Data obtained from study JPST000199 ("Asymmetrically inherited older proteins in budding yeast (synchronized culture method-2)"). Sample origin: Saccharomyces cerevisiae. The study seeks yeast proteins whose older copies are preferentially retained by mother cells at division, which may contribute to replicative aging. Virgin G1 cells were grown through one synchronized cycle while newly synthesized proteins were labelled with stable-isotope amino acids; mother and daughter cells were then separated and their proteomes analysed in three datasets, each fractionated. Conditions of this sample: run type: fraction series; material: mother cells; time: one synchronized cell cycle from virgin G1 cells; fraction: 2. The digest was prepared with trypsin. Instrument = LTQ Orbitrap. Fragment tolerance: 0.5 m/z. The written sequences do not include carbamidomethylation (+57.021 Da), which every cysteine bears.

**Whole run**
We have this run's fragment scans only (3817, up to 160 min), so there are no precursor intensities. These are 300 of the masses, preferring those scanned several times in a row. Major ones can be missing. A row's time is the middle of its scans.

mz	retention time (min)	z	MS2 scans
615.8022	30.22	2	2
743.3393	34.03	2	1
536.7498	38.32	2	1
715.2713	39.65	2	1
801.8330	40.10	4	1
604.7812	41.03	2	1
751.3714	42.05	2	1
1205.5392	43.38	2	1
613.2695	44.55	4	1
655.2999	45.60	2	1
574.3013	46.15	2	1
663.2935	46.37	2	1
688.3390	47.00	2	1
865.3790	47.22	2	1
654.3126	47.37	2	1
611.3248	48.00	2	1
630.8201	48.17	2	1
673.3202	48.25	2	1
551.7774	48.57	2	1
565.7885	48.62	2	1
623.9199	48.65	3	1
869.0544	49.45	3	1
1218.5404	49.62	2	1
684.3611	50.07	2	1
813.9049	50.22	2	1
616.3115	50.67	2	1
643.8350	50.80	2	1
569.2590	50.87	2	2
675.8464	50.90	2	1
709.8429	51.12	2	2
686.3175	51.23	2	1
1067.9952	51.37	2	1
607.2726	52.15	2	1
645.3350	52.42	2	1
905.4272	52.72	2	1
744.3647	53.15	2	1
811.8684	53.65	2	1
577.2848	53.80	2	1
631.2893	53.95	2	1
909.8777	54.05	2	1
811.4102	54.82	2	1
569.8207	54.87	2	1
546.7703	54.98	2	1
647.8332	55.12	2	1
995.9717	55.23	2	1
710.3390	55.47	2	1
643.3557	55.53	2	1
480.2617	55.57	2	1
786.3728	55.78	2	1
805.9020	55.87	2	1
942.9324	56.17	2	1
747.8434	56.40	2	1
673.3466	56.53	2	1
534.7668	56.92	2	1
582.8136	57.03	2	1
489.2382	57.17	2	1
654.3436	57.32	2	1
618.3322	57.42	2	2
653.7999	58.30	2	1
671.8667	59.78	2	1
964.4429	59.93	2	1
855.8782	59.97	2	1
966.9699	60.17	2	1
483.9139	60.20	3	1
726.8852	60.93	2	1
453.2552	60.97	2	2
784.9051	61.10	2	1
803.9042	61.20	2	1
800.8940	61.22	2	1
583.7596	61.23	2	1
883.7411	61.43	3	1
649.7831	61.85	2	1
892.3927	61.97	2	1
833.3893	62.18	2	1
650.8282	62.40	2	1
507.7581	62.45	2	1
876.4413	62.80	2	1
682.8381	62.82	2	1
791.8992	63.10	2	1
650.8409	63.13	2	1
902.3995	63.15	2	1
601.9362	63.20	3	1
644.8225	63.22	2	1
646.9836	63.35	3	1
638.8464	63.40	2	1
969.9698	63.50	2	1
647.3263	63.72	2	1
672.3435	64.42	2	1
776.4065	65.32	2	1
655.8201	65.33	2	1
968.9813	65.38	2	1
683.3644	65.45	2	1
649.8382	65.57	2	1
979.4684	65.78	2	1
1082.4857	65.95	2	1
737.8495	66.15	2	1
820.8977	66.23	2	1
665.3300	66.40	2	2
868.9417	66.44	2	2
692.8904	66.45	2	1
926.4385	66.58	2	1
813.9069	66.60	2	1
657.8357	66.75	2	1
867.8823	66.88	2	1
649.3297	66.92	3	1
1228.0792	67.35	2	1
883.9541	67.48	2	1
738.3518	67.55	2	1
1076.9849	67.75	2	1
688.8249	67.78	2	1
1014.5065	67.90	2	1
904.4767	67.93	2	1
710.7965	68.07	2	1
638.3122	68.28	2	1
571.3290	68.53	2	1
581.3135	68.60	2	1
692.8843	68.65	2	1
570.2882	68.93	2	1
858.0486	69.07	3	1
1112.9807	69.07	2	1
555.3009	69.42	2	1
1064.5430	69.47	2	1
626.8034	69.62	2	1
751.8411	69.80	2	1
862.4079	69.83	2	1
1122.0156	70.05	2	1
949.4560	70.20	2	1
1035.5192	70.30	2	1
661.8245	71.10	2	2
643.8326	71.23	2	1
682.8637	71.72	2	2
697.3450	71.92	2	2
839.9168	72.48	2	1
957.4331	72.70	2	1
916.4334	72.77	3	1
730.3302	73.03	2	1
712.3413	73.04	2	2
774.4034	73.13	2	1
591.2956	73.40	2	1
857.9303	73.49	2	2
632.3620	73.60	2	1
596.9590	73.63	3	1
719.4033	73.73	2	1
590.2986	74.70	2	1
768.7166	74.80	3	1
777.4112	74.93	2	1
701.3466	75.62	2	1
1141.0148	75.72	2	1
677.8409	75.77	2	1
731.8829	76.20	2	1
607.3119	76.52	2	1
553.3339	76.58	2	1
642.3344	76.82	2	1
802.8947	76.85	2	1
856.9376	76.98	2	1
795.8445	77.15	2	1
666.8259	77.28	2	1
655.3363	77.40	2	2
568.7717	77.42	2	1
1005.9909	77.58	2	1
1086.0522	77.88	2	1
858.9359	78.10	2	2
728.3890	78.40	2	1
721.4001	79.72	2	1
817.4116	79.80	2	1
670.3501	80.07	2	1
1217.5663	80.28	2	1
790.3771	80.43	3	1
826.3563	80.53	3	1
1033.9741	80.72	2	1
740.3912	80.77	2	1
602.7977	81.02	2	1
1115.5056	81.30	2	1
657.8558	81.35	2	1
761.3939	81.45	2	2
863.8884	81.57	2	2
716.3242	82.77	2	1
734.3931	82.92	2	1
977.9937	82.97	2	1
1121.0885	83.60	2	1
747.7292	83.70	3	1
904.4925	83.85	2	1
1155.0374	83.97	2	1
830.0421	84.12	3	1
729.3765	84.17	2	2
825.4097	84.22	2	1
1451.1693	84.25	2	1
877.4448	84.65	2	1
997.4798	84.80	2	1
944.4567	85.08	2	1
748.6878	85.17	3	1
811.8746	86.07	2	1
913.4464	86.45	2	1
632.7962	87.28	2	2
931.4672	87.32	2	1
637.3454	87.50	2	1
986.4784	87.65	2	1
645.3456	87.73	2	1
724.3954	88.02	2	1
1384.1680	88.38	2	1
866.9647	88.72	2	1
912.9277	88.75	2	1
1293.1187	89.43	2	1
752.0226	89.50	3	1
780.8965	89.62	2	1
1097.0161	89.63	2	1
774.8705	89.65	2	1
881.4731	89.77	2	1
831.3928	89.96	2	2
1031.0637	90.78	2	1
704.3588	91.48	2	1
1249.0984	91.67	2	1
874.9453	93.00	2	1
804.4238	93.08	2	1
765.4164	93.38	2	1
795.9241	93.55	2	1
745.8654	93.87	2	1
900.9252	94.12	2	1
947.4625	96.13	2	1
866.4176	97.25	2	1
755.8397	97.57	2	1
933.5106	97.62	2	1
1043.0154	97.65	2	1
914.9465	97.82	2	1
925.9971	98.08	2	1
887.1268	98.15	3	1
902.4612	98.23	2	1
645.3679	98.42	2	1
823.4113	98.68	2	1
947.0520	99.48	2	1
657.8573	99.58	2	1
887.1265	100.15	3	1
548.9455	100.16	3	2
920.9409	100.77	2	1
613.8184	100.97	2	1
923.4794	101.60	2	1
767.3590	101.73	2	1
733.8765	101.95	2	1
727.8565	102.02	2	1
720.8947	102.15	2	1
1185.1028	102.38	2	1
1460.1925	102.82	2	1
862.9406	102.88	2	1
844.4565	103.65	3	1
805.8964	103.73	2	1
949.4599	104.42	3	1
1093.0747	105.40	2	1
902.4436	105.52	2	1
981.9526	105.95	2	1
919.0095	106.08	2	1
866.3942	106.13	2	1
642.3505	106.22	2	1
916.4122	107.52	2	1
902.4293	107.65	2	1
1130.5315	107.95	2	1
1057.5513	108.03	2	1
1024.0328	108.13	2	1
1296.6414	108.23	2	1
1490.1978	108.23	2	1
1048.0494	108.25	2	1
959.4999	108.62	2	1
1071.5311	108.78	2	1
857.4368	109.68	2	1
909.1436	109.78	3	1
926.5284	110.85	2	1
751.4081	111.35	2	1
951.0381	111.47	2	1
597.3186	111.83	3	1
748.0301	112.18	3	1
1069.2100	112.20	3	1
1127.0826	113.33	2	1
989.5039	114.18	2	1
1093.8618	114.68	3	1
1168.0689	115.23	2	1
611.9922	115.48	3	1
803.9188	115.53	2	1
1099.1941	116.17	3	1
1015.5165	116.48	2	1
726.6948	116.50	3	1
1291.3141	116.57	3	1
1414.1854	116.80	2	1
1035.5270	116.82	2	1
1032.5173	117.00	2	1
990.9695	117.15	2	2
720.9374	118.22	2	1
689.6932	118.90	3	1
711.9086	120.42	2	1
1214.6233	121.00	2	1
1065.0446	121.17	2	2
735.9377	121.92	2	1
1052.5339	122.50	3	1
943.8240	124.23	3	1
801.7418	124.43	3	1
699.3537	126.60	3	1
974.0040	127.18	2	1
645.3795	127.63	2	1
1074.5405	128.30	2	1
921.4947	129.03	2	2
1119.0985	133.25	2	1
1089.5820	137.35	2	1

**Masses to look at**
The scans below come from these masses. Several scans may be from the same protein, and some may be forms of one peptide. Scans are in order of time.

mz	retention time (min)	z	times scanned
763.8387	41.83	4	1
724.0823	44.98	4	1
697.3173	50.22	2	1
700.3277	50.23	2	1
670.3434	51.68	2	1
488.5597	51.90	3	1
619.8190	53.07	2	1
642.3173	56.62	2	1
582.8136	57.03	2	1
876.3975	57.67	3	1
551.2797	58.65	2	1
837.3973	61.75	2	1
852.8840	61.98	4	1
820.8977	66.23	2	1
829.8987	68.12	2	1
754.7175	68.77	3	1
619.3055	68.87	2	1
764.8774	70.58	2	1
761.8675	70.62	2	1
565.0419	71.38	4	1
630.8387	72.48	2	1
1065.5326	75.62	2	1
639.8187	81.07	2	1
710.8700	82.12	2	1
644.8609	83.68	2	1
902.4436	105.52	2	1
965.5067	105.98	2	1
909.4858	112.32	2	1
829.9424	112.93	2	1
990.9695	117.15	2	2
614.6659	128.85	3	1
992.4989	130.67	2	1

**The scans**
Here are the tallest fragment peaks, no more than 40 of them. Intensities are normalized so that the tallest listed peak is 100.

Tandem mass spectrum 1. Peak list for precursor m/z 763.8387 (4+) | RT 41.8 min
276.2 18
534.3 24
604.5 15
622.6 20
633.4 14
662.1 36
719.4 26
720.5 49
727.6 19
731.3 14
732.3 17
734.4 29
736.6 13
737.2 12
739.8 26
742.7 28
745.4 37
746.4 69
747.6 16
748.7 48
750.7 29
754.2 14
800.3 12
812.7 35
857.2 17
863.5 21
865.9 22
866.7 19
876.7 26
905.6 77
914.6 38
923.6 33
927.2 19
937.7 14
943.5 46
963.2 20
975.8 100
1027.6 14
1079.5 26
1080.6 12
Sequences that fit: {"KPSIGGDKSEEDGEGEDDKSEETVEETR": 0.99}
Source protein: Ino eighty subunit 1 (IES1, P43579)
What each peak is:
276.2 18 y2
534.3 24 y4
604.5 15 none
622.6 20 b12^2
633.4 14 y5
662.1 36 y11^2
719.4 26 y12^2
720.5 49 none
727.6 19 none
731.3 14 none
732.3 17 none
734.4 29 y6
736.6 13 none
737.2 12 none
739.8 26 none
742.7 28 none
745.4 37 none
746.4 69 none
747.6 16 none
748.7 48 none
750.7 29 none
754.2 14 none
800.3 12 none
812.7 35 y14^2
857.2 17 none
863.5 21 y7
865.9 22 b17^2
866.7 19 none
876.7 26 y24^3 or y15^2
905.6 77 y16^2
914.6 38 none
923.6 33 b18^2
927.2 19 none
937.7 14 none
943.5 46 y26^3
963.2 20 y17^2
975.8 100 y27^3
1027.6 14 y18^2
1079.5 26 y9
1080.6 12 y9+i

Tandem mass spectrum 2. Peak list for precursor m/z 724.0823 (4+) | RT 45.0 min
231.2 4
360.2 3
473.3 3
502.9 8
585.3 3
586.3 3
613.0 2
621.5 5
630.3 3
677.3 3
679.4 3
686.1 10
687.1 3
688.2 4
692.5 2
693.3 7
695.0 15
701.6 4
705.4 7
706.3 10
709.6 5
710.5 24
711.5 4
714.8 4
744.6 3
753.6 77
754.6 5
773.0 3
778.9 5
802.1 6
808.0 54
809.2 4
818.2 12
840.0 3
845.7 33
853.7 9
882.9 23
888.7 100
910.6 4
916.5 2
Sequences that fit: {"TEEISQEKENAEPTDSAEATEAEEKK": 0.90}
Source protein: Mitochondrial distribution and morphology protein 38 (MDM38, Q08179)
What each peak is:
231.2 4 b2
360.2 3 b3
473.3 3 none
502.9 8 none
585.3 3 none
586.3 3 none
613.0 2 none
621.5 5 none
630.3 3 none
677.3 3 none
679.4 3 none
686.1 10 b12-H2O^2
687.1 3 none
688.2 4 b6
692.5 2 none
693.3 7 none
695.0 15 b12^2
701.6 4 none
705.4 7 none
706.3 10 none
709.6 5 none
710.5 24 none
711.5 4 none
714.8 4 none
744.6 3 none
753.6 77 y14^2
754.6 5 none
773.0 3 none
778.9 5 none
802.1 6 none
808.0 54 y22^3
809.2 4 none
818.2 12 y15^2
840.0 3 none
845.7 33 y23^3
853.7 9 y16^2
882.9 23 y24-H2O^3 or y24-NH3^3
888.7 100 y24^3
910.6 4 none
916.5 2 none

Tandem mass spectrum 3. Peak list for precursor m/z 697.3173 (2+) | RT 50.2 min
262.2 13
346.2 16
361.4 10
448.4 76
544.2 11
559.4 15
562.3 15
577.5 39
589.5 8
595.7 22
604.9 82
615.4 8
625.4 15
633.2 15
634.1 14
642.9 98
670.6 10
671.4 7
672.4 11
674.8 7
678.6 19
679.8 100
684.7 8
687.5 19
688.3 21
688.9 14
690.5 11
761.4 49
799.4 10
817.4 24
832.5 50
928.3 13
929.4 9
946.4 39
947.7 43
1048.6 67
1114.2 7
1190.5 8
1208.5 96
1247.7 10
Sequences that fit: {"GQCTDAALESVDK": 0.99}
Source protein: Serine palmitoyltransferase 2 (LCB2, P40970)
What each peak is:
262.2 13 y2
346.2 16 b3
361.4 10 y3
448.4 76 y4
544.2 11 b5-H2O
559.4 15 y5-H2O
562.3 15 b5
577.5 39 y5
589.5 8 none
595.7 22 none
604.9 82 y11^2
615.4 8 b6-H2O
625.4 15 none
633.2 15 b6
634.1 14 none
642.9 98 none
670.6 10 none
671.4 7 none
672.4 11 y6-H2O
674.8 7 none
678.6 19 none
679.8 100 none
684.7 8 none
687.5 19 none
688.3 21 parent-H2O^2
688.9 14 none
690.5 11 y6
761.4 49 y7
799.4 10 b8-H2O
817.4 24 b8
832.5 50 y8
928.3 13 none
929.4 9 none
946.4 39 b9
947.7 43 y9
1048.6 67 y10
1114.2 7 none
1190.5 8 y11-H2O
1208.5 96 y11
1247.7 10 b12

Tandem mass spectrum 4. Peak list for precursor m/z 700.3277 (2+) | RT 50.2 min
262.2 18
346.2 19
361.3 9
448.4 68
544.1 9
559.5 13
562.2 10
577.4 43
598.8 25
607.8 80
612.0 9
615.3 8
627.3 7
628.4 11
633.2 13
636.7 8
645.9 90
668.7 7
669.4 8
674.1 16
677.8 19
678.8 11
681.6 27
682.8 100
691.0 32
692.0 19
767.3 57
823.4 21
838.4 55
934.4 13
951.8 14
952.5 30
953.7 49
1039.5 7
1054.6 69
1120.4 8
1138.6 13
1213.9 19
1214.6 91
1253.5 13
Compared with scan 3, this peptide measures about 6.02 Da heavier. The peaks in common include that scan's b3, b5 and b6. Shifted by that mass: scan 3's y7 to 767.3, y8 to 838.4, y9 to 953.7, y10 to 1054.6, y11 to 1214.6.
Sequences that fit: {"GQCTDAALESVDK[Label:13C(6)]": 0.85}
Source protein: Serine palmitoyltransferase 2 (LCB2, P40970)
What each peak is:
262.2 18 none
346.2 19 b3
361.3 9 none
448.4 68 none
544.1 9 b5-H2O
559.5 13 none
562.2 10 b5
577.4 43 none
598.8 25 y11-H2O^2
607.8 80 y11^2
612.0 9 none
615.3 8 b6-H2O
627.3 7 none
628.4 11 none
633.2 13 b6
636.7 8 none
645.9 90 none
668.7 7 none
669.4 8 none
674.1 16 none
677.8 19 none
678.8 11 none
681.6 27 none
682.8 100 none
691.0 32 parent-H2O^2
692.0 19 none
767.3 57 y7
823.4 21 none
838.4 55 y8
934.4 13 none
951.8 14 none
952.5 30 none
953.7 49 y9
1039.5 7 none
1054.6 69 y10
1120.4 8 none
1138.6 13 none
1213.9 19 none
1214.6 91 y11
1253.5 13 none

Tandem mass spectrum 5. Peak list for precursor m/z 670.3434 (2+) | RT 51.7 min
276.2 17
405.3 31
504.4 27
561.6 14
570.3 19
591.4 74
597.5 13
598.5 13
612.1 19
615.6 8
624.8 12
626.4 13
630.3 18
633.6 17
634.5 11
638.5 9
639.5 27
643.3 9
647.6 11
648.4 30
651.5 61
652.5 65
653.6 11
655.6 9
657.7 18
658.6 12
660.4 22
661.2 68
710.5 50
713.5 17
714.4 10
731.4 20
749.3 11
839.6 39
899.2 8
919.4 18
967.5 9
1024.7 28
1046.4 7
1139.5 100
Sequences that fit: {"LSSFSASMRPTR": 0.90}
Source protein: Putative uncharacterized protein YJR023C (YJR023C, P47094)
What each peak is:
276.2 17 y2
405.3 31 none
504.4 27 b5-H2O
561.6 14 none
570.3 19 y10^2
591.4 74 none
597.5 13 none
598.5 13 none
612.1 19 none
615.6 8 none
624.8 12 none
626.4 13 none
630.3 18 none
633.6 17 none
634.5 11 none
638.5 9 none
639.5 27 none
643.3 9 y5-NH3
647.6 11 none
648.4 30 none
651.5 61 none
652.5 65 none
653.6 11 none
655.6 9 none
657.7 18 none
658.6 12 none
660.4 22 y5
661.2 68 parent-H2O^2
710.5 50 none
713.5 17 none
714.4 10 none
731.4 20 none
749.3 11 none
839.6 39 none
899.2 8 none
919.4 18 none
967.5 9 b9
1024.7 28 none
1046.4 7 b10-H2O
1139.5 100 y10

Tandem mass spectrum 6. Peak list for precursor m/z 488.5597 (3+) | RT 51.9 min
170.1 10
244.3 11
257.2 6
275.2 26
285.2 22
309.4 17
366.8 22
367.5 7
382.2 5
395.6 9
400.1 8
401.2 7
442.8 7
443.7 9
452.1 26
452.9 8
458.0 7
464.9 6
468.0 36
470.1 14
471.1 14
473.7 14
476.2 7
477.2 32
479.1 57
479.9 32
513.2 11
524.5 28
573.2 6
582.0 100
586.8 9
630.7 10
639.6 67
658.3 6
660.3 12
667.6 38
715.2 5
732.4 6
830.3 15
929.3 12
Sequences that fit: {"WDDISDDVQDKK": 0.99}
Source protein: Lysophospholipase 1 (PLB1, P39105)
What each peak is:
170.1 10 none
244.3 11 none
257.2 6 y2-H2O
275.2 26 y2
285.2 22 none
309.4 17 y5^2 or b5^2
366.8 22 y6^2 or b6^2
367.5 7 none
382.2 5 none
395.6 9 none
400.1 8 none
401.2 7 none
442.8 7 none
443.7 9 none
452.1 26 none
452.9 8 none
458.0 7 none
464.9 6 b8-H2O^2
468.0 36 y8^2
470.1 14 none
471.1 14 none
473.7 14 b8^2
476.2 7 none
477.2 32 none
479.1 57 none
479.9 32 none
513.2 11 none
524.5 28 y9^2
573.2 6 none
582.0 100 y10^2
586.8 9 none
630.7 10 none
639.6 67 y11^2
658.3 6 none
660.3 12 none
667.6 38 none
715.2 5 none
732.4 6 none
830.3 15 none
929.3 12 none

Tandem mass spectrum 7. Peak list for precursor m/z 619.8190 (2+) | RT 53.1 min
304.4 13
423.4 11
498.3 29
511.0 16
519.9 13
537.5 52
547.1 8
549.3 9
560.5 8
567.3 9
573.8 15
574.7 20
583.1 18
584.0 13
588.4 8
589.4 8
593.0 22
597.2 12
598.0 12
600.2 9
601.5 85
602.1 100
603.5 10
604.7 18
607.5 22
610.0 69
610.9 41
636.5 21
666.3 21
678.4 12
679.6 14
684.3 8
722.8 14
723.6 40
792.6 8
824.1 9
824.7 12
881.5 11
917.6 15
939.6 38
Sequences that fit: {"EAVDTSVNLER[Label:13C(6)]": 0.99}
Source protein: Phosphatidylserine decarboxylase proenzyme 2 (PSD2, P53037)
What each peak is:
304.4 13 none
423.4 11 y3
498.3 29 b5-H2O
511.0 16 none
519.9 13 y9^2
537.5 52 y4
547.1 8 none
549.3 9 none
560.5 8 none
567.3 9 none
573.8 15 none
574.7 20 none
583.1 18 none
584.0 13 none
588.4 8 none
589.4 8 none
593.0 22 none
597.2 12 none
598.0 12 none
600.2 9 none
601.5 85 none
602.1 100 none
603.5 10 b6
604.7 18 none
607.5 22 none
610.0 69 none
610.9 41 none
636.5 21 y5
666.3 21 none
678.4 12 none
679.6 14 none
684.3 8 none
722.8 14 none
723.6 40 y6
792.6 8 none
824.1 9 none
824.7 12 y7
881.5 11 none
917.6 15 none
939.6 38 y8

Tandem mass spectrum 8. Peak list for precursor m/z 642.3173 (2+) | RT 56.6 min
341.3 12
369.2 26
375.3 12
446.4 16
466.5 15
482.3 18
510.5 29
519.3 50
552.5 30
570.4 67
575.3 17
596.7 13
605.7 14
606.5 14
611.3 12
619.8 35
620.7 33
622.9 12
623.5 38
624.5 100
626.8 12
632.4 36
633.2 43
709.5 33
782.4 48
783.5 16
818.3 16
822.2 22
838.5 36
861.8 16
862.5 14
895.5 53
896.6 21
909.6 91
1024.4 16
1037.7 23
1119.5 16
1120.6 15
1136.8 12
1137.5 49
Sequences that fit: {"DMQAENESLIK[Label:13C(6)]": 0.99}
Source protein: Intracellular protein transport protein USO1 (USO1, P25386)
What each peak is:
341.3 12 none
369.2 26 none
375.3 12 b3
446.4 16 y8-H2O^2 or b4
466.5 15 y4
482.3 18 none
510.5 29 y9-H2O^2
519.3 50 y9^2
552.5 30 none
570.4 67 none
575.3 17 b5
596.7 13 none
605.7 14 none
606.5 14 none
611.3 12 none
619.8 35 none
620.7 33 none
622.9 12 none
623.5 38 none
624.5 100 none
626.8 12 none
632.4 36 none
633.2 43 parent-H2O^2
709.5 33 y6
782.4 48 none
783.5 16 none
818.3 16 b7
822.2 22 none
838.5 36 y7
861.8 16 none
862.5 14 none
895.5 53 none
896.6 21 none
909.6 91 y8
1024.4 16 none
1037.7 23 y9
1119.5 16 none
1120.6 15 none
1136.8 12 none
1137.5 49 none

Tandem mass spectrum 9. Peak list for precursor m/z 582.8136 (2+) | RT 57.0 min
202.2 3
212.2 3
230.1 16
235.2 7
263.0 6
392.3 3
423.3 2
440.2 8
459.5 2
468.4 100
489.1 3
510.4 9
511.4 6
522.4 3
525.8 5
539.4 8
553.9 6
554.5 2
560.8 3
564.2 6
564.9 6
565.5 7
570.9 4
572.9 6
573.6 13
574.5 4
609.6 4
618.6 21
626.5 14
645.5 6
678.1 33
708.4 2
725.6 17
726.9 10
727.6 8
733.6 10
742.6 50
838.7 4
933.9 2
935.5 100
Sequences that fit: {"NDPIVDASLSK[Label:13C(6)]": 0.99}
Source protein: EH domain-containing and endocytosis protein 1 (EDE1, P34216)
What each peak is:
202.2 3 a2
212.2 3 b2-H2O
230.1 16 b2
235.2 7 none
263.0 6 none
392.3 3 none
423.3 2 none
440.2 8 b4 or y4
459.5 2 none
468.4 100 y9^2
489.1 3 none
510.4 9 none
511.4 6 none
522.4 3 b5-NH3
525.8 5 none
539.4 8 b5
553.9 6 none
554.5 2 none
560.8 3 none
564.2 6 none
564.9 6 none
565.5 7 none
570.9 4 none
572.9 6 none
573.6 13 parent-H2O^2
574.5 4 none
609.6 4 y6-NH3
618.6 21 none
626.5 14 y6
645.5 6 none
678.1 33 none
708.4 2 none
725.6 17 y7 or b7
726.9 10 none
727.6 8 none
733.6 10 none
742.6 50 none
838.7 4 y8
933.9 2 none
935.5 100 y9

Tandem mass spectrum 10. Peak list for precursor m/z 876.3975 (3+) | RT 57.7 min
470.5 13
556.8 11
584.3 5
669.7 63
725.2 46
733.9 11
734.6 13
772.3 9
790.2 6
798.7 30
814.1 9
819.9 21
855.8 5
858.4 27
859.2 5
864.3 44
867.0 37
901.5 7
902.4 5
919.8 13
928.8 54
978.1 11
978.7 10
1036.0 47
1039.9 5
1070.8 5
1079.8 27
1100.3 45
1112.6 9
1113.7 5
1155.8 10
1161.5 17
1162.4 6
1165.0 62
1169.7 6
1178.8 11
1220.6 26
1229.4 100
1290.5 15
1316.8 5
Sequences that fit: {"GIEEEDVEMEEPKPSENSQPTPR": 0.99}
Source protein: Ribosome biogenesis protein SSF2 (SSF2, Q12153)
What each peak is:
470.5 13 y4
556.8 11 y10^2
584.3 5 none
669.7 63 y12^2
725.2 46 none
733.9 11 y13^2 or y19^3
734.6 13 none
772.3 9 b7
790.2 6 none
798.7 30 y14^2
814.1 9 none
819.9 21 y21^3
855.8 5 none
858.4 27 none
859.2 5 none
864.3 44 y15^2
867.0 37 none
901.5 7 b8
902.4 5 none
919.8 13 none
928.8 54 y16^2
978.1 11 y17^2
978.7 10 none
1036.0 47 y18^2
1039.9 5 none
1070.8 5 b19-H2O^2
1079.8 27 b19^2
1100.3 45 y19^2
1112.6 9 y10
1113.7 5 y10+i
1155.8 10 y20-H2O^2
1161.5 17 b10
1162.4 6 b10+i
1165.0 62 y20^2
1169.7 6 b21-H2O^2
1178.8 11 b21^2
1220.6 26 none
1229.4 100 y21^2
1290.5 15 b11
1316.8 5 none

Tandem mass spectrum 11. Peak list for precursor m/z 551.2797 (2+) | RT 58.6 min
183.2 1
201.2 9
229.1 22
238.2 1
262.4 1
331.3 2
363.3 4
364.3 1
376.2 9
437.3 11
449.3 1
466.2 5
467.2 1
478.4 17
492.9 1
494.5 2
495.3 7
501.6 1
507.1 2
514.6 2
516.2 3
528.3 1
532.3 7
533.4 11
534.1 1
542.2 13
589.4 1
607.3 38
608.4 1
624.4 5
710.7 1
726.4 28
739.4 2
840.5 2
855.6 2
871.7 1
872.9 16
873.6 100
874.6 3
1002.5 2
Sequences that fit: no confident match

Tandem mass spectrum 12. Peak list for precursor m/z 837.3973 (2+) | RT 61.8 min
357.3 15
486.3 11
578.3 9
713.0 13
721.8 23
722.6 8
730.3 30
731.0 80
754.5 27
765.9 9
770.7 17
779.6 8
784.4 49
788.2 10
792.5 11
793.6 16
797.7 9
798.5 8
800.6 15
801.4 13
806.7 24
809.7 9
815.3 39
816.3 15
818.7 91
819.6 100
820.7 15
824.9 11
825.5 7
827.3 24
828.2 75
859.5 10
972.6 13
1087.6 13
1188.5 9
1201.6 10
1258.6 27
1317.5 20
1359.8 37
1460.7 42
Sequences that fit: {"NVTTGNDLEDEEPLK": 0.99}
Source protein: Intracellular protein transport protein USO1 (USO1, P25386)
What each peak is:
357.3 15 y3
486.3 11 y4
578.3 9 none
713.0 13 none
721.8 23 none
722.6 8 none
730.3 30 y6
731.0 80 y13^2
754.5 27 none
765.9 9 none
770.7 17 none
779.6 8 none
784.4 49 none
788.2 10 none
792.5 11 none
793.6 16 none
797.7 9 none
798.5 8 none
800.6 15 none
801.4 13 none
806.7 24 none
809.7 9 none
815.3 39 b8
816.3 15 b8+i
818.7 91 none
819.6 100 none
820.7 15 none
824.9 11 none
825.5 7 none
827.3 24 none
828.2 75 parent-H2O^2
859.5 10 y7
972.6 13 y8
1087.6 13 y9
1188.5 9 b11
1201.6 10 y10
1258.6 27 y11
1317.5 20 b12
1359.8 37 y12
1460.7 42 y13

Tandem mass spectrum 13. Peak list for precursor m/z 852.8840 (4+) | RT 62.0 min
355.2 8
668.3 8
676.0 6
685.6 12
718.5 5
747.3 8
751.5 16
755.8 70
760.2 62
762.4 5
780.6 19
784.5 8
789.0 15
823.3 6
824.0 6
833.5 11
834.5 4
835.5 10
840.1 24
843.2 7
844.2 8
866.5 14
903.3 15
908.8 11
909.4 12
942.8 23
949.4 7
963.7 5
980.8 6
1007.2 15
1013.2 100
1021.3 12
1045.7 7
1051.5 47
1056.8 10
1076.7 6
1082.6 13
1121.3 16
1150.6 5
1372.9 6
Sequences that fit: {"QEDPNTQQESVVRPFGMDAETSEADENKEK": 0.99}
Source protein: Chromatin assembly factor 1 subunit B (CAC2, Q04199)
What each peak is:
355.2 8 b3-H2O
668.3 8 b6-NH3
676.0 6 y12^2
685.6 12 y18^3
718.5 5 y19^3
747.3 8 none
751.5 16 y20^3
755.8 70 none
760.2 62 none
762.4 5 y6
780.6 19 y21^3
784.5 8 none
789.0 15 none
823.3 6 none
824.0 6 none
833.5 11 y7
834.5 4 y7+i
835.5 10 none
840.1 24 none
843.2 7 none
844.2 8 none
866.5 14 y23^3
903.3 15 none
908.8 11 y24^3
909.4 12 none
942.8 23 y25^3
949.4 7 y17^2
963.7 5 none
980.8 6 y26^3
1007.2 15 none
1013.2 100 y27^3
1021.3 12 none
1045.7 7 none
1051.5 47 y28^3
1056.8 10 b19-H2O^2
1076.7 6 none
1082.6 13 none
1121.3 16 b20-H2O^2
1150.6 5 y10
1372.9 6 none

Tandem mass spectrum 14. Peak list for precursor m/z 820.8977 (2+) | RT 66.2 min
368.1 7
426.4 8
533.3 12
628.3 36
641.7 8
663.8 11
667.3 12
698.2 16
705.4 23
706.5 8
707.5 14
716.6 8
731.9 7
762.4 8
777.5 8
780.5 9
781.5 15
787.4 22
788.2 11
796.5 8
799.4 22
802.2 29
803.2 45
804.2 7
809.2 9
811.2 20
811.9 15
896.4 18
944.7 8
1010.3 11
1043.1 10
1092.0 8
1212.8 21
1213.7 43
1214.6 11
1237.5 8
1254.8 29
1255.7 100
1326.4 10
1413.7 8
Sequences that fit: {"INSAPDFTQEDELR[Label:13C(6)]": 0.90}
Source protein: ISWI chromatin-remodeling complex ATPase ISW2 (ISW2, Q08773)
What each peak is:
368.1 7 b4-H2O
426.4 8 none
533.3 12 none
628.3 36 y10^2
641.7 8 none
663.8 11 y11^2
667.3 12 y5
698.2 16 none
705.4 23 none
706.5 8 none
707.5 14 y12^2
716.6 8 none
731.9 7 none
762.4 8 none
777.5 8 y6-H2O
780.5 9 none
781.5 15 none
787.4 22 none
788.2 11 none
796.5 8 none
799.4 22 none
802.2 29 none
803.2 45 none
804.2 7 none
809.2 9 none
811.2 20 none
811.9 15 parent-H2O^2
896.4 18 y7
944.7 8 none
1010.3 11 none
1043.1 10 none
1092.0 8 none
1212.8 21 none
1213.7 43 none
1214.6 11 none
1237.5 8 y10-H2O
1254.8 29 none
1255.7 100 y10
1326.4 10 y11
1413.7 8 y12

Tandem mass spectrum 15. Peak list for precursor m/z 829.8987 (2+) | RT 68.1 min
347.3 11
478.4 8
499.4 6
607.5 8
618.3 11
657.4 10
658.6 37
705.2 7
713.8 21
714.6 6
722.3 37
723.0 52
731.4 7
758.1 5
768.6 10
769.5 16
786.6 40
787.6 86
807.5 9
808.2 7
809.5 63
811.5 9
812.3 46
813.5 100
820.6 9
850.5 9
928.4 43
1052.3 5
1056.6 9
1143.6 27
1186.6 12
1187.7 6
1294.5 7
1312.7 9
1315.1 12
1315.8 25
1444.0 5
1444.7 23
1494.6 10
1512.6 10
Sequences that fit: {"TIEGDSQLSDEMSIK[Label:13C(6)]": 0.80}
Source protein: Clustered mitochondria protein 1 (CLU1, Q03690), if the peptide is right
What each peak is:
347.3 11 none
478.4 8 none
499.4 6 b5-NH3
607.5 8 none
618.3 11 none
657.4 10 none
658.6 37 y12^2
705.2 7 none
713.8 21 none
714.6 6 none
722.3 37 none
723.0 52 y13^2
731.4 7 b7
758.1 5 none
768.6 10 none
769.5 16 none
786.6 40 none
787.6 86 none
807.5 9 none
808.2 7 none
809.5 63 none
811.5 9 none
812.3 46 none
813.5 100 none
820.6 9 none
850.5 9 none
928.4 43 y8
1052.3 5 none
1056.6 9 y9
1143.6 27 y10
1186.6 12 none
1187.7 6 none
1294.5 7 none
1312.7 9 none
1315.1 12 none
1315.8 25 y12
1444.0 5 none
1444.7 23 y13
1494.6 10 none
1512.6 10 none

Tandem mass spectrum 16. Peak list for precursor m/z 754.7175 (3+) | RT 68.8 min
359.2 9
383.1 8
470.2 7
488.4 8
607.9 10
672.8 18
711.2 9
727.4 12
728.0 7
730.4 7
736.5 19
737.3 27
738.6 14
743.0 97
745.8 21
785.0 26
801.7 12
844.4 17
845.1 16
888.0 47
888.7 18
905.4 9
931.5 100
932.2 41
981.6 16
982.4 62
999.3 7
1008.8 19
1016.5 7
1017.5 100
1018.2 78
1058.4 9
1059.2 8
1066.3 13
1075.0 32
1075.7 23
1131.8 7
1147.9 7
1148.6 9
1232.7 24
Sequences that fit: {"IDATSSLDSNAAK[Label:13C(6)]DEEITELK[Label:13C(6)]": 0.99}
Source protein: Pre-rRNA-processing protein IPI3 (IPI3, P53877)
What each peak is:
359.2 9 none
383.1 8 none
470.2 7 b5-H2O
488.4 8 b5
607.9 10 none
672.8 18 none
711.2 9 none
727.4 12 none
728.0 7 none
730.4 7 y13^2
736.5 19 none
737.3 27 none
738.6 14 y6
743.0 97 none
745.8 21 none
785.0 26 none
801.7 12 none
844.4 17 y15^2
845.1 16 none
888.0 47 y16^2
888.7 18 none
905.4 9 none
931.5 100 y17^2
932.2 41 none
981.6 16 none
982.4 62 y8 or y18^2
999.3 7 b19^2
1008.8 19 y19-H2O^2
1016.5 7 none
1017.5 100 y19^2
1018.2 78 none
1058.4 9 none
1059.2 8 none
1066.3 13 y20-H2O^2
1075.0 32 y20^2
1075.7 23 none
1131.8 7 none
1147.9 7 none
1148.6 9 none
1232.7 24 none

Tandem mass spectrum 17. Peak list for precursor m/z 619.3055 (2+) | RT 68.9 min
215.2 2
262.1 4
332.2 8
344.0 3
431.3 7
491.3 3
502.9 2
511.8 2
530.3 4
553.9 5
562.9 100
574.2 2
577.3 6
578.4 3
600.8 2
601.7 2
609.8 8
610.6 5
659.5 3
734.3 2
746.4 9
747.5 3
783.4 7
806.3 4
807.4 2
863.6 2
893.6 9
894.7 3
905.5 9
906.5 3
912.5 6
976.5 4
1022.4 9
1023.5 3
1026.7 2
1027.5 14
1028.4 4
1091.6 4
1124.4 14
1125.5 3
Sequences that fit: {"DVEFSEVVNAK via the M+1 peak": 0.85}
What each peak is:
215.2 2 b2
262.1 4 none
332.2 8 y3
344.0 3 b3
431.3 7 y4
491.3 3 b4
502.9 2 none
511.8 2 none
530.3 4 y5
553.9 5 none
562.9 100 none
574.2 2 none
577.3 6 none
578.4 3 none
600.8 2 none
601.7 2 none
609.8 8 parent-H2O^2
610.6 5 none
659.5 3 y6
734.3 2 none
746.4 9 y7
747.5 3 y7+i
783.4 7 none
806.3 4 b7
807.4 2 b7+i
863.6 2 none
893.6 9 y8
894.7 3 y8+i
905.5 9 b8
906.5 3 b8+i
912.5 6 none
976.5 4 none
1022.4 9 y9
1023.5 3 y9+i
1026.7 2 none
1027.5 14 none
1028.4 4 none
1091.6 4 none
1124.4 14 none
1125.5 3 none

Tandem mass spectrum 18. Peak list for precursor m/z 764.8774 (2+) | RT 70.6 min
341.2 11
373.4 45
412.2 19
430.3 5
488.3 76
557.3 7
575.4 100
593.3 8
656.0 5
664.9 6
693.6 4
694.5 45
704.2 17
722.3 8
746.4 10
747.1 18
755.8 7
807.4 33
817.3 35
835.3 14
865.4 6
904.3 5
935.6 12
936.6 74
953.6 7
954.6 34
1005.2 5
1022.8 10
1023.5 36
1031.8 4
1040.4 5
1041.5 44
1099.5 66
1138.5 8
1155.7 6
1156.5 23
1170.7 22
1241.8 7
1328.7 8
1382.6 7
Sequences that fit: {"EASAAYEILSDPEK[Label:13C(6)]": 0.99}
Source protein: Mitochondrial protein import protein MAS5 (YDJ1, P25491)
What each peak is:
341.2 11 b4-H2O
373.4 45 none
412.2 19 b5-H2O
430.3 5 b5
488.3 76 none
557.3 7 none
575.4 100 b6-H2O
593.3 8 b6
656.0 5 y12-H2O^2
664.9 6 y12^2
693.6 4 none
694.5 45 y6
704.2 17 b7-H2O
722.3 8 b7
746.4 10 none
747.1 18 none
755.8 7 parent-H2O^2
807.4 33 y7
817.3 35 none
835.3 14 b8
865.4 6 none
904.3 5 none
935.6 12 none
936.6 74 y8
953.6 7 none
954.6 34 none
1005.2 5 none
1022.8 10 none
1023.5 36 none
1031.8 4 none
1040.4 5 none
1041.5 44 none
1099.5 66 y9
1138.5 8 none
1155.7 6 none
1156.5 23 none
1170.7 22 y10
1241.8 7 y11
1328.7 8 y12
1382.6 7 y13-NH3

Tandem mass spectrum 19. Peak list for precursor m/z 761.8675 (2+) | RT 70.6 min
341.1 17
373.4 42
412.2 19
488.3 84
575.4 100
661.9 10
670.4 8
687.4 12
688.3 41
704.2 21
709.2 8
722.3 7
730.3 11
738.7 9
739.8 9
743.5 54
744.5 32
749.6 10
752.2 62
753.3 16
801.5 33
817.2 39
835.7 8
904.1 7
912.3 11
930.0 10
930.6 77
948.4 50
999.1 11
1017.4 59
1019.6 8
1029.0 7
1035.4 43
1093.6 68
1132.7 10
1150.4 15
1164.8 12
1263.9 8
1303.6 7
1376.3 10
Compared with scan 18, this peptide measures about 6.02 Da lighter. The peaks in common include that scan's b7 and b8. Shifted by that mass: scan 18's y6 to 688.3, y7 to 801.5, y8 to 930.6, y9 to 1093.6, y10 to 1164.8.
Sequences that fit: {"EASAAYEILSDPEK": 0.99}
Source protein: Mitochondrial protein import protein MAS5 (YDJ1, P25491)
What each peak is:
341.1 17 b4-H2O
373.4 42 y3
412.2 19 b5-H2O
488.3 84 y4
575.4 100 y5
661.9 10 y12^2
670.4 8 y6-H2O
687.4 12 none
688.3 41 y6
704.2 21 b7-H2O
709.2 8 none
722.3 7 b7
730.3 11 none
738.7 9 none
739.8 9 none
743.5 54 none
744.5 32 none
749.6 10 none
752.2 62 none
753.3 16 none
801.5 33 y7
817.2 39 none
835.7 8 b8
904.1 7 none
912.3 11 none
930.0 10 none
930.6 77 y8
948.4 50 b9
999.1 11 none
1017.4 59 none
1019.6 8 none
1029.0 7 none
1035.4 43 b10
1093.6 68 y9
1132.7 10 b11-H2O
1150.4 15 b11
1164.8 12 y10
1263.9 8 none
1303.6 7 none
1376.3 10 none

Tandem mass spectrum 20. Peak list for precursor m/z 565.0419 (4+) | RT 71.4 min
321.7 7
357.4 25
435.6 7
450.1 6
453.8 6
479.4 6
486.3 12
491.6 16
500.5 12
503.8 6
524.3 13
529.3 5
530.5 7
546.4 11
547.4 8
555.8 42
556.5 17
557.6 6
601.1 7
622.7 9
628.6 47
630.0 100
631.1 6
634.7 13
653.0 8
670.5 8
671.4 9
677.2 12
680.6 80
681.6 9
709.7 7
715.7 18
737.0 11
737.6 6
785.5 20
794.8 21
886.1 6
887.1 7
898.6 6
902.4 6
Sequences that fit: {"IDKEALDLTGDEDLEKDPIK": 0.99}
Source protein: 20S rRNA accumulation protein 4 (TSR4, P25040)
What each peak is:
321.7 7 none
357.4 25 y3 or b3
435.6 7 none
450.1 6 b8^2
453.8 6 none
479.4 6 y8^2
486.3 12 b4
491.6 16 none
500.5 12 b9^2
503.8 6 none
524.3 13 none
529.3 5 none
530.5 7 none
546.4 11 none
547.4 8 none
555.8 42 none
556.5 17 none
557.6 6 none
601.1 7 none
622.7 9 none
628.6 47 y17-H2O^3 or b17-H2O^3
630.0 100 y11^2
631.1 6 none
634.7 13 y17^3 or b17^3
653.0 8 none
670.5 8 b6
671.4 9 none
677.2 12 y18^3
680.6 80 y12^2
681.6 9 none
709.7 7 none
715.7 18 y19^3
737.0 11 y13^2
737.6 6 none
785.5 20 b7
794.8 21 y14^2
886.1 6 none
887.1 7 none
898.6 6 b8
902.4 6 none

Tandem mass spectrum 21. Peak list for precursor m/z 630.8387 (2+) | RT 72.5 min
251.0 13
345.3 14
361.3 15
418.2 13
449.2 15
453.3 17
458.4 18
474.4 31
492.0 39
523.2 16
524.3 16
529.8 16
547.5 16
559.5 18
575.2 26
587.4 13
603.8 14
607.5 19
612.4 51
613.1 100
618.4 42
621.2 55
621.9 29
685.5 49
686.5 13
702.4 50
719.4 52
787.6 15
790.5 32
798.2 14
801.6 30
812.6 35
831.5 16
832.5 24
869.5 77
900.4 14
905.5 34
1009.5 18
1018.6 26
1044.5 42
Sequences that fit: {"SEDQVDILLTK": 0.95}
Source protein: CWF19-like protein DRN1 (DRN1, P53255)
What each peak is:
251.0 13 none
345.3 14 none
361.3 15 y3
418.2 13 none
449.2 15 none
453.3 17 none
458.4 18 none
474.4 31 y4
492.0 39 none
523.2 16 y9^2
524.3 16 none
529.8 16 none
547.5 16 none
559.5 18 b5
575.2 26 none
587.4 13 y5
603.8 14 none
607.5 19 none
612.4 51 none
613.1 100 none
618.4 42 none
621.2 55 none
621.9 29 none
685.5 49 none
686.5 13 none
702.4 50 y6
719.4 52 none
787.6 15 b7
790.5 32 none
798.2 14 none
801.6 30 y7
812.6 35 none
831.5 16 none
832.5 24 none
869.5 77 none
900.4 14 b8
905.5 34 none
1009.5 18 none
1018.6 26 none
1044.5 42 y9

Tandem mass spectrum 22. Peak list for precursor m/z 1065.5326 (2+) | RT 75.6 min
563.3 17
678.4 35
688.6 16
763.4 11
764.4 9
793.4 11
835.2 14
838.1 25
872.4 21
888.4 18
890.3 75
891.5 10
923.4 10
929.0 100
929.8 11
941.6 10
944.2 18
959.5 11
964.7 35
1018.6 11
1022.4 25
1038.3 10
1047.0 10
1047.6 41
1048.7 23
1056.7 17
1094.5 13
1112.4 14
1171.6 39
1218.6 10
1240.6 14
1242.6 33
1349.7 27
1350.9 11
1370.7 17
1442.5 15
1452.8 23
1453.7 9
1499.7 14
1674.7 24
Sequences that fit: {"LLQTPIDMSLKPN[Deamidated]DAESEK": 0.99}
Source protein: Pyruvate decarboxylase isozyme 1 (PDC1, P06169)
What each peak is:
563.3 17 y5
678.4 35 y6
688.6 16 none
763.4 11 b7-H2O
764.4 9 none
793.4 11 y7
835.2 14 none
838.1 25 y15^2
872.4 21 y8-H2O
888.4 18 y16^2
890.3 75 y8
891.5 10 y8+i
923.4 10 none
929.0 100 none
929.8 11 none
941.6 10 none
944.2 18 none
959.5 11 none
964.7 35 none
1018.6 11 y9
1022.4 25 none
1038.3 10 none
1047.0 10 none
1047.6 41 none
1048.7 23 none
1056.7 17 parent-H2O^2
1094.5 13 b10-H2O
1112.4 14 b10
1171.6 39 none
1218.6 10 y11
1240.6 14 b11
1242.6 33 none
1349.7 27 y12
1350.9 11 none
1370.7 17 none
1442.5 15 none
1452.8 23 b13
1453.7 9 b13+i
1499.7 14 none
1674.7 24 y15

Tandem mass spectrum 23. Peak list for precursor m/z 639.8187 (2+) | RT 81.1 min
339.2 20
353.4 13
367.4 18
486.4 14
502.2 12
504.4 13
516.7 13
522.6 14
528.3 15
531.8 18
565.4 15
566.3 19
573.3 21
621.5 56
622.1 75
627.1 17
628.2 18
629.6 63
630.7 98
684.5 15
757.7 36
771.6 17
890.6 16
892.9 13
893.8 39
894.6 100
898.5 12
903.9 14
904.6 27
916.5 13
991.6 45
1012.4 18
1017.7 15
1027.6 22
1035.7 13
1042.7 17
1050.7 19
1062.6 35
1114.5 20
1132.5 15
Sequences that fit: {"DTASFQTFLDK[Label:13C(6)]": 0.99}
Source protein: U3 small nucleolar RNA-associated protein 10 (UTP10, P42945)
What each peak is:
339.2 20 none
353.4 13 none
367.4 18 none
486.4 14 none
502.2 12 none
504.4 13 b5-H2O
516.7 13 none
522.6 14 none
528.3 15 y4
531.8 18 y9^2
565.4 15 none
566.3 19 none
573.3 21 none
621.5 56 none
622.1 75 none
627.1 17 none
628.2 18 none
629.6 63 y5
630.7 98 parent-H2O^2
684.5 15 none
757.7 36 y6
771.6 17 none
890.6 16 none
892.9 13 none
893.8 39 none
894.6 100 none
898.5 12 b8
903.9 14 none
904.6 27 y7
916.5 13 none
991.6 45 y8
1012.4 18 none
1017.7 15 none
1027.6 22 none
1035.7 13 none
1042.7 17 none
1050.7 19 none
1062.6 35 y9
1114.5 20 none
1132.5 15 none

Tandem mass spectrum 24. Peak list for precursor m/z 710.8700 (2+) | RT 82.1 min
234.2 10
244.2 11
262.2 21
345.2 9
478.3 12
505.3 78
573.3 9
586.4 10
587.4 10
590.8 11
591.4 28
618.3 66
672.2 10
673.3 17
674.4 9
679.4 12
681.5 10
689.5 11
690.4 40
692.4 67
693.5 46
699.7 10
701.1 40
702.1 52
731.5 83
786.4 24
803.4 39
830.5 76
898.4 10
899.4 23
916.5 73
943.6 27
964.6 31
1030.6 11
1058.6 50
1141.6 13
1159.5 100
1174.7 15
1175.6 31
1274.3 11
Sequences that fit: {"NFTDIVIINEDK": 0.99}
Source protein: Ribosome production factor 1 (RPF1, P38805)
What each peak is:
234.2 10 a2
244.2 11 b2-H2O or y2-H2O
262.2 21 y2 or b2
345.2 9 b3-H2O
478.3 12 b4
505.3 78 y4
573.3 9 b5-H2O
586.4 10 none
587.4 10 none
590.8 11 none
591.4 28 b5
618.3 66 y5
672.2 10 none
673.3 17 b6-NH3
674.4 9 b6-NH3+i
679.4 12 none
681.5 10 none
689.5 11 none
690.4 40 b6
692.4 67 none
693.5 46 none
699.7 10 none
701.1 40 none
702.1 52 parent-H2O^2
731.5 83 y6
786.4 24 b7-NH3
803.4 39 b7
830.5 76 y7
898.4 10 none
899.4 23 none
916.5 73 b8
943.6 27 y8
964.6 31 none
1030.6 11 b9
1058.6 50 y9
1141.6 13 b10-H2O or y10-H2O
1159.5 100 y10
1174.7 15 none
1175.6 31 none
1274.3 11 none

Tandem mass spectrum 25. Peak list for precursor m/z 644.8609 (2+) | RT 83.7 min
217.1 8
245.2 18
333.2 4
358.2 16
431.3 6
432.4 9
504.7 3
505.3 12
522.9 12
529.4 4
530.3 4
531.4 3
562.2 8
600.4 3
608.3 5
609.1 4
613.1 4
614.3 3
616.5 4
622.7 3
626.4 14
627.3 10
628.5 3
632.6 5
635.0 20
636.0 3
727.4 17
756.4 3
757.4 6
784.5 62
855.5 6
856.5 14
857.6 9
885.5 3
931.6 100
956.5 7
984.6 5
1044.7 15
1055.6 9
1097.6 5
Sequences that fit: {"DEIFGPVVVVSK": 0.99}
Source protein: Aldehyde dehydrogenase [NAD(P)+] 1 (ALD2, P47771) (or a close relative)
What each peak is:
217.1 8 a2
245.2 18 b2
333.2 4 y3
358.2 16 b3
431.3 6 none
432.4 9 y4
504.7 3 none
505.3 12 b4
522.9 12 y10^2
529.4 4 none
530.3 4 none
531.4 3 none
562.2 8 b5
600.4 3 none
608.3 5 none
609.1 4 none
613.1 4 none
614.3 3 none
616.5 4 none
622.7 3 none
626.4 14 none
627.3 10 none
628.5 3 none
632.6 5 none
635.0 20 none
636.0 3 none
727.4 17 y7
756.4 3 none
757.4 6 none
784.5 62 y8
855.5 6 none
856.5 14 none
857.6 9 none
885.5 3 none
931.6 100 y9
956.5 7 b9
984.6 5 none
1044.7 15 y10
1055.6 9 b10
1097.6 5 none

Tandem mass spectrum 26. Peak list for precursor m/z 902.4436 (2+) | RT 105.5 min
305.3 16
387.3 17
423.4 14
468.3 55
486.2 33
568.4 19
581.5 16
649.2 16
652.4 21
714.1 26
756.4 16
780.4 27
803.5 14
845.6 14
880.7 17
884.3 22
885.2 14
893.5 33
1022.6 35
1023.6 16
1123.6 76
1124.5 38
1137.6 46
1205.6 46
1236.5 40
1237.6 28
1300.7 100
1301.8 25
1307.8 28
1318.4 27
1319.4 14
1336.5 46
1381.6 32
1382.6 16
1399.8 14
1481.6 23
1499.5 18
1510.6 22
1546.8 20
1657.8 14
Sequences that fit: {"EQFVYDLEQALYASK": 0.99}
Source protein: 6-phosphogluconate dehydrogenase, decarboxylating 2 (GND2, P53319)
What each peak is:
305.3 16 y3
387.3 17 b3-H2O
423.4 14 none
468.3 55 y4
486.2 33 b4-H2O
568.4 19 none
581.5 16 y5
649.2 16 b5-H2O
652.4 21 y6
714.1 26 none
756.4 16 none
780.4 27 y7
803.5 14 none
845.6 14 none
880.7 17 none
884.3 22 none
885.2 14 none
893.5 33 parent-H2O^2
1022.6 35 y9
1023.6 16 y9+i
1123.6 76 none
1124.5 38 none
1137.6 46 y10
1205.6 46 b10-H2O
1236.5 40 none
1237.6 28 none
1300.7 100 y11
1301.8 25 y11+i
1307.8 28 none
1318.4 27 none
1319.4 14 none
1336.5 46 b11
1381.6 32 none
1382.6 16 none
1399.8 14 y12
1481.6 23 none
1499.5 18 none
1510.6 22 none
1546.8 20 y13
1657.8 14 b14

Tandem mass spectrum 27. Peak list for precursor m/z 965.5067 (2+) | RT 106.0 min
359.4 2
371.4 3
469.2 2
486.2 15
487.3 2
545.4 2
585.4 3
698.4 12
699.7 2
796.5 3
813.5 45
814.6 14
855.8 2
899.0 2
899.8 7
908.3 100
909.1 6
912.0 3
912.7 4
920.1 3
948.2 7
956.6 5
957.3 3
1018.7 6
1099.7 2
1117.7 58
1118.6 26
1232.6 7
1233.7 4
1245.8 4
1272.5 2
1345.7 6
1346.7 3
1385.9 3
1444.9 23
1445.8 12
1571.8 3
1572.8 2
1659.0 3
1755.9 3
Sequences that fit: {"DRVDVIDVSCIIGEAIR": 0.99}
Source protein: Ribose-phosphate pyrophosphokinase 5 (PRS5, Q12265)
What each peak is:
359.4 2 y3
371.4 3 b3
469.2 2 b4-NH3
486.2 15 b4
487.3 2 b4+i
545.4 2 y5
585.4 3 b5
698.4 12 b6
699.7 2 none
796.5 3 b7-NH3
813.5 45 b7
814.6 14 b7+i
855.8 2 none
899.0 2 y16-H2O^2
899.8 7 none
908.3 100 y16^2
909.1 6 none
912.0 3 none
912.7 4 b8
920.1 3 none
948.2 7 none
956.6 5 parent-H2O^2
957.3 3 none
1018.7 6 y9
1099.7 2 y10-H2O
1117.7 58 y10
1118.6 26 y10+i
1232.6 7 y11
1233.7 4 y11+i
1245.8 4 none
1272.5 2 b11
1345.7 6 y12
1346.7 3 y12+i
1385.9 3 b12
1444.9 23 y13
1445.8 12 y13+i
1571.8 3 b14
1572.8 2 b14+i
1659.0 3 y15
1755.9 3 b16

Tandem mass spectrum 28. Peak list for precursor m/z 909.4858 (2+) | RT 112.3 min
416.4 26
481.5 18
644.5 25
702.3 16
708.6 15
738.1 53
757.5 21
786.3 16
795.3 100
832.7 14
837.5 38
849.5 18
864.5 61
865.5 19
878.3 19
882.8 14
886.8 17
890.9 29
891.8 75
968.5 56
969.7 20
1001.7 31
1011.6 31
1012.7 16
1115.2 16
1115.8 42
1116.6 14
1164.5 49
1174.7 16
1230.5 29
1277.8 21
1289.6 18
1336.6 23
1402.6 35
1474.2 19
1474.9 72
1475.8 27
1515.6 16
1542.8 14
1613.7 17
Sequences that fit: {"VQLEALYDELDILQR": 0.99}
Source protein: Calcium/calmodulin-dependent protein kinase I (CMK1, P27466)
What each peak is:
416.4 26 y3
481.5 18 none
644.5 25 y5
702.3 16 none
708.6 15 none
738.1 53 none
757.5 21 y6
786.3 16 none
795.3 100 none
832.7 14 none
837.5 38 none
849.5 18 none
864.5 61 none
865.5 19 none
878.3 19 none
882.8 14 none
886.8 17 y7
890.9 29 none
891.8 75 none
968.5 56 none
969.7 20 none
1001.7 31 y8
1011.6 31 none
1012.7 16 none
1115.2 16 none
1115.8 42 none
1116.6 14 none
1164.5 49 y9
1174.7 16 b10
1230.5 29 none
1277.8 21 y10
1289.6 18 b11
1336.6 23 none
1402.6 35 b12
1474.2 19 none
1474.9 72 none
1475.8 27 none
1515.6 16 none
1542.8 14 none
1613.7 17 none

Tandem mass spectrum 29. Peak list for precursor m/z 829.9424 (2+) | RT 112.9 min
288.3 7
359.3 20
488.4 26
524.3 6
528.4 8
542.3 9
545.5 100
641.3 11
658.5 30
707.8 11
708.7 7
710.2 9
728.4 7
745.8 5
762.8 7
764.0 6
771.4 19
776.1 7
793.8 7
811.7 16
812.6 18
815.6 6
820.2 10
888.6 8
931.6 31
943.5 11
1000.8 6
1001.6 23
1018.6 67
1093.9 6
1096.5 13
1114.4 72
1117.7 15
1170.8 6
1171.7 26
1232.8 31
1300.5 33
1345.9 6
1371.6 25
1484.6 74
Compared with scan 27, the neutral mass is about 271.13 Da lighter. The peaks in common include that scan's y3, y5, y9, y10, y11 and y12. Moved by the same mass: that scan's b7 to 542.3 (b5 here), b8 to 641.3 (b6 here), b11 to 1001.6 (b9 here), b12 to 1114.4 (b10 here), b14 to 1300.5 (b12 here).
Sequences that fit: {"VDVIDVSCIIGEAIR": 0.99}
Source protein: Ribose-phosphate pyrophosphokinase 5 (PRS5, Q12265)
What each peak is:
288.3 7 y2
359.3 20 y3
488.4 26 y4
524.3 6 b5-H2O
528.4 8 y5-NH3
542.3 9 b5
545.5 100 y5
641.3 11 b6
658.5 30 y6
707.8 11 none
708.7 7 none
710.2 9 b7-H2O
728.4 7 b7
745.8 5 none
762.8 7 none
764.0 6 none
771.4 19 y7
776.1 7 none
793.8 7 none
811.7 16 none
812.6 18 none
815.6 6 none
820.2 10 none
888.6 8 b8
931.6 31 y8
943.5 11 none
1000.8 6 y9-H2O
1001.6 23 b9
1018.6 67 y9
1093.9 6 none
1096.5 13 b10-H2O
1114.4 72 b10
1117.7 15 y10
1170.8 6 none
1171.7 26 b11
1232.8 31 y11
1300.5 33 b12
1345.9 6 y12
1371.6 25 b13
1484.6 74 b14

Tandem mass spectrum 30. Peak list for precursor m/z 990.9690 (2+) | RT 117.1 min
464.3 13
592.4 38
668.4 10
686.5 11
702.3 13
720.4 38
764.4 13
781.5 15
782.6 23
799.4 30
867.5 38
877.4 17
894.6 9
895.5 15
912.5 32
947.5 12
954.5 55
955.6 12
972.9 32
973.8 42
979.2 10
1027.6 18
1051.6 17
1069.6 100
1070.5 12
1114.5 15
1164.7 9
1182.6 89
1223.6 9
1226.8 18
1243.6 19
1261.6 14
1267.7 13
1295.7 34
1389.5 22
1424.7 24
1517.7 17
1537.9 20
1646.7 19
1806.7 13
Sequences that fit: {"SNEILEIIDSFQQECR": 0.99}
Source protein: tRNA-dihydrouridine(47) synthase [NAD(P)(+)] (DUS3, Q06053)
What each peak is:
464.3 13 y3
592.4 38 y4
668.4 10 b6-H2O
686.5 11 b6
702.3 13 y5-H2O
720.4 38 y5
764.4 13 none
781.5 15 b7-H2O
782.6 23 b7-NH3
799.4 30 b7
867.5 38 y6
877.4 17 none
894.6 9 b8-H2O
895.5 15 b8-NH3
912.5 32 b8
947.5 12 y15^2
954.5 55 y7
955.6 12 y7+i
972.9 32 none
973.8 42 none
979.2 10 none
1027.6 18 b9
1051.6 17 y8-H2O
1069.6 100 y8
1070.5 12 y8+i
1114.5 15 b10
1164.7 9 y9-H2O
1182.6 89 y9
1223.6 9 none
1226.8 18 none
1243.6 19 b11-H2O
1261.6 14 b11
1267.7 13 none
1295.7 34 y10
1389.5 22 b12
1424.7 24 y11
1517.7 17 b13
1537.9 20 y12
1646.7 19 b14
1806.7 13 b15

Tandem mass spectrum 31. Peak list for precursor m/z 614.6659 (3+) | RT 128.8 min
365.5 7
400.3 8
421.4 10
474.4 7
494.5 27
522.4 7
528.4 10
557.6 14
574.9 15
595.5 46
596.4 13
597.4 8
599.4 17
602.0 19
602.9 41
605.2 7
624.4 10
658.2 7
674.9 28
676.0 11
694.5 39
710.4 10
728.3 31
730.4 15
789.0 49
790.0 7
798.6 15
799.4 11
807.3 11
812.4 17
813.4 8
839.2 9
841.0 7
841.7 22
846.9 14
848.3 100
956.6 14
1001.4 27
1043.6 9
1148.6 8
Sequences that fit: {"VESIVAEASDFVTEVLK[Label:13C(6)]": 0.99}
Source protein: Protein SCP160 (SCP160, P06105)
What each peak is:
365.5 7 y3
400.3 8 b8^2
421.4 10 y7^2
474.4 7 none
494.5 27 y4
522.4 7 y9^2
528.4 10 b5
557.6 14 none
574.9 15 b11^2
595.5 46 y5
596.4 13 y5+i
597.4 8 none
599.4 17 b6
602.0 19 none
602.9 41 none
605.2 7 none
624.4 10 b12^2
658.2 7 y12^2
674.9 28 b13^2
676.0 11 none
694.5 39 y6
710.4 10 b7-H2O
728.3 31 b7
730.4 15 b14-H2O^2
789.0 49 b15^2
790.0 7 none
798.6 15 y15-H2O^2
799.4 11 none
807.3 11 y15^2
812.4 17 none
813.4 8 none
839.2 9 none
841.0 7 none
841.7 22 y7
846.9 14 none
848.3 100 none
956.6 14 y8
1001.4 27 none
1043.6 9 y9
1148.6 8 b11

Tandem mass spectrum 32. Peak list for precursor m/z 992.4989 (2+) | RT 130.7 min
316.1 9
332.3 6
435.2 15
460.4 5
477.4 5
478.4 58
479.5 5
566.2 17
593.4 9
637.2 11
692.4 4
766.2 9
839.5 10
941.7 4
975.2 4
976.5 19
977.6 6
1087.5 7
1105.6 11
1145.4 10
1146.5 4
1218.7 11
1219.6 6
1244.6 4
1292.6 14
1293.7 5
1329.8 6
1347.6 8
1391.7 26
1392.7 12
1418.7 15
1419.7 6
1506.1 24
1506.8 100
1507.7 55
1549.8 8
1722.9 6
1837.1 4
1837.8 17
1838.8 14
Sequences that fit: not identified

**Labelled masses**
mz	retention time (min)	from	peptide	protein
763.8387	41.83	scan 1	KPSIGGDKSEEDGEGEDDKSEETVEETR	IES1
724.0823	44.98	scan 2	TEEISQEKENAEPTDSAEATEAEEKK	MDM38
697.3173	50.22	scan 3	GQCTDAALESVDK	LCB2
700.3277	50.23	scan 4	GQCTDAALESVDK[Label:13C(6)]	LCB2
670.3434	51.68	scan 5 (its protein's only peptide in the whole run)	LSSFSASMRPTR	YJR023C (rests on one peptide)
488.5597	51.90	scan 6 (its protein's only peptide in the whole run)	WDDISDDVQDKK	PLB1 (rests on one peptide)
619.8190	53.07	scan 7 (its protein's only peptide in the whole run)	EAVDTSVNLER[Label:13C(6)]	PSD2 (rests on one peptide)
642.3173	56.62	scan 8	DMQAENESLIK[Label:13C(6)]	USO1
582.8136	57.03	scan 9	NDPIVDASLSK[Label:13C(6)]	EDE1
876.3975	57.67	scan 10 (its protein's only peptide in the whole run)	GIEEEDVEMEEPKPSENSQPTPR	SSF2 (rests on one peptide)
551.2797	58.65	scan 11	unlabelled	-
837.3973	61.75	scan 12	NVTTGNDLEDEEPLK	USO1
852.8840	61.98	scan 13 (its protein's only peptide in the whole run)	QEDPNTQQESVVRPFGMDAETSEADENKEK	CAC2 (rests on one peptide)
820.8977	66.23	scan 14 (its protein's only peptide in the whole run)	INSAPDFTQEDELR[Label:13C(6)]	ISW2 (rests on one peptide)
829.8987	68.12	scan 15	TIEGDSQLSDEMSIK[Label:13C(6)] (uncertain)	CLU1, if the peptide is right
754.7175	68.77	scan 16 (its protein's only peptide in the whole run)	IDATSSLDSNAAK[Label:13C(6)]DEEITELK[Label:13C(6)]	IPI3 (rests on one peptide)
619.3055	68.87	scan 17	DVEFSEVVNAK via the M+1 peak	-
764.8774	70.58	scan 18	EASAAYEILSDPEK[Label:13C(6)]	YDJ1
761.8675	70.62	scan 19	EASAAYEILSDPEK	YDJ1
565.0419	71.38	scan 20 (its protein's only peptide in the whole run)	IDKEALDLTGDEDLEKDPIK	TSR4 (rests on one peptide)
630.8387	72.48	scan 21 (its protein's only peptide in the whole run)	SEDQVDILLTK	DRN1 (rests on one peptide)
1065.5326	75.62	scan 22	LLQTPIDMSLKPN[Deamidated]DAESEK	PDC1
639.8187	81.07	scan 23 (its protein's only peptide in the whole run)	DTASFQTFLDK[Label:13C(6)]	UTP10 (rests on one peptide)
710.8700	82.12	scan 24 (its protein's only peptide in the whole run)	NFTDIVIINEDK	RPF1 (rests on one peptide)
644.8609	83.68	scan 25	DEIFGPVVVVSK	ALD2 (or a close relative)
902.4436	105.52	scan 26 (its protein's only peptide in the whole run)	EQFVYDLEQALYASK	GND2 (rests on one peptide)
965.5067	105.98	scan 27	DRVDVIDVSCIIGEAIR	PRS5
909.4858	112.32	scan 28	VQLEALYDELDILQR	CMK1
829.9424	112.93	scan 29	VDVIDVSCIIGEAIR	PRS5
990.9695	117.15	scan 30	SNEILEIIDSFQQECR	DUS3
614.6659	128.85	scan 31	VESIVAEASDFVTEVLK[Label:13C(6)]	SCP160
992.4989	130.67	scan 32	unlabelled	-

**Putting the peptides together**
- Scans 8 and 12: 2 peptides of Intracellular protein transport protein USO1 (USO1, P25386). These scans cover residues 539-553 and 973-983 of its 1790 residues.
- Scans 27 and 29: 2 peptides of Ribose-phosphate pyrophosphokinase 5 (PRS5, Q12265). These scans cover residues 464-480 of its 496 residues.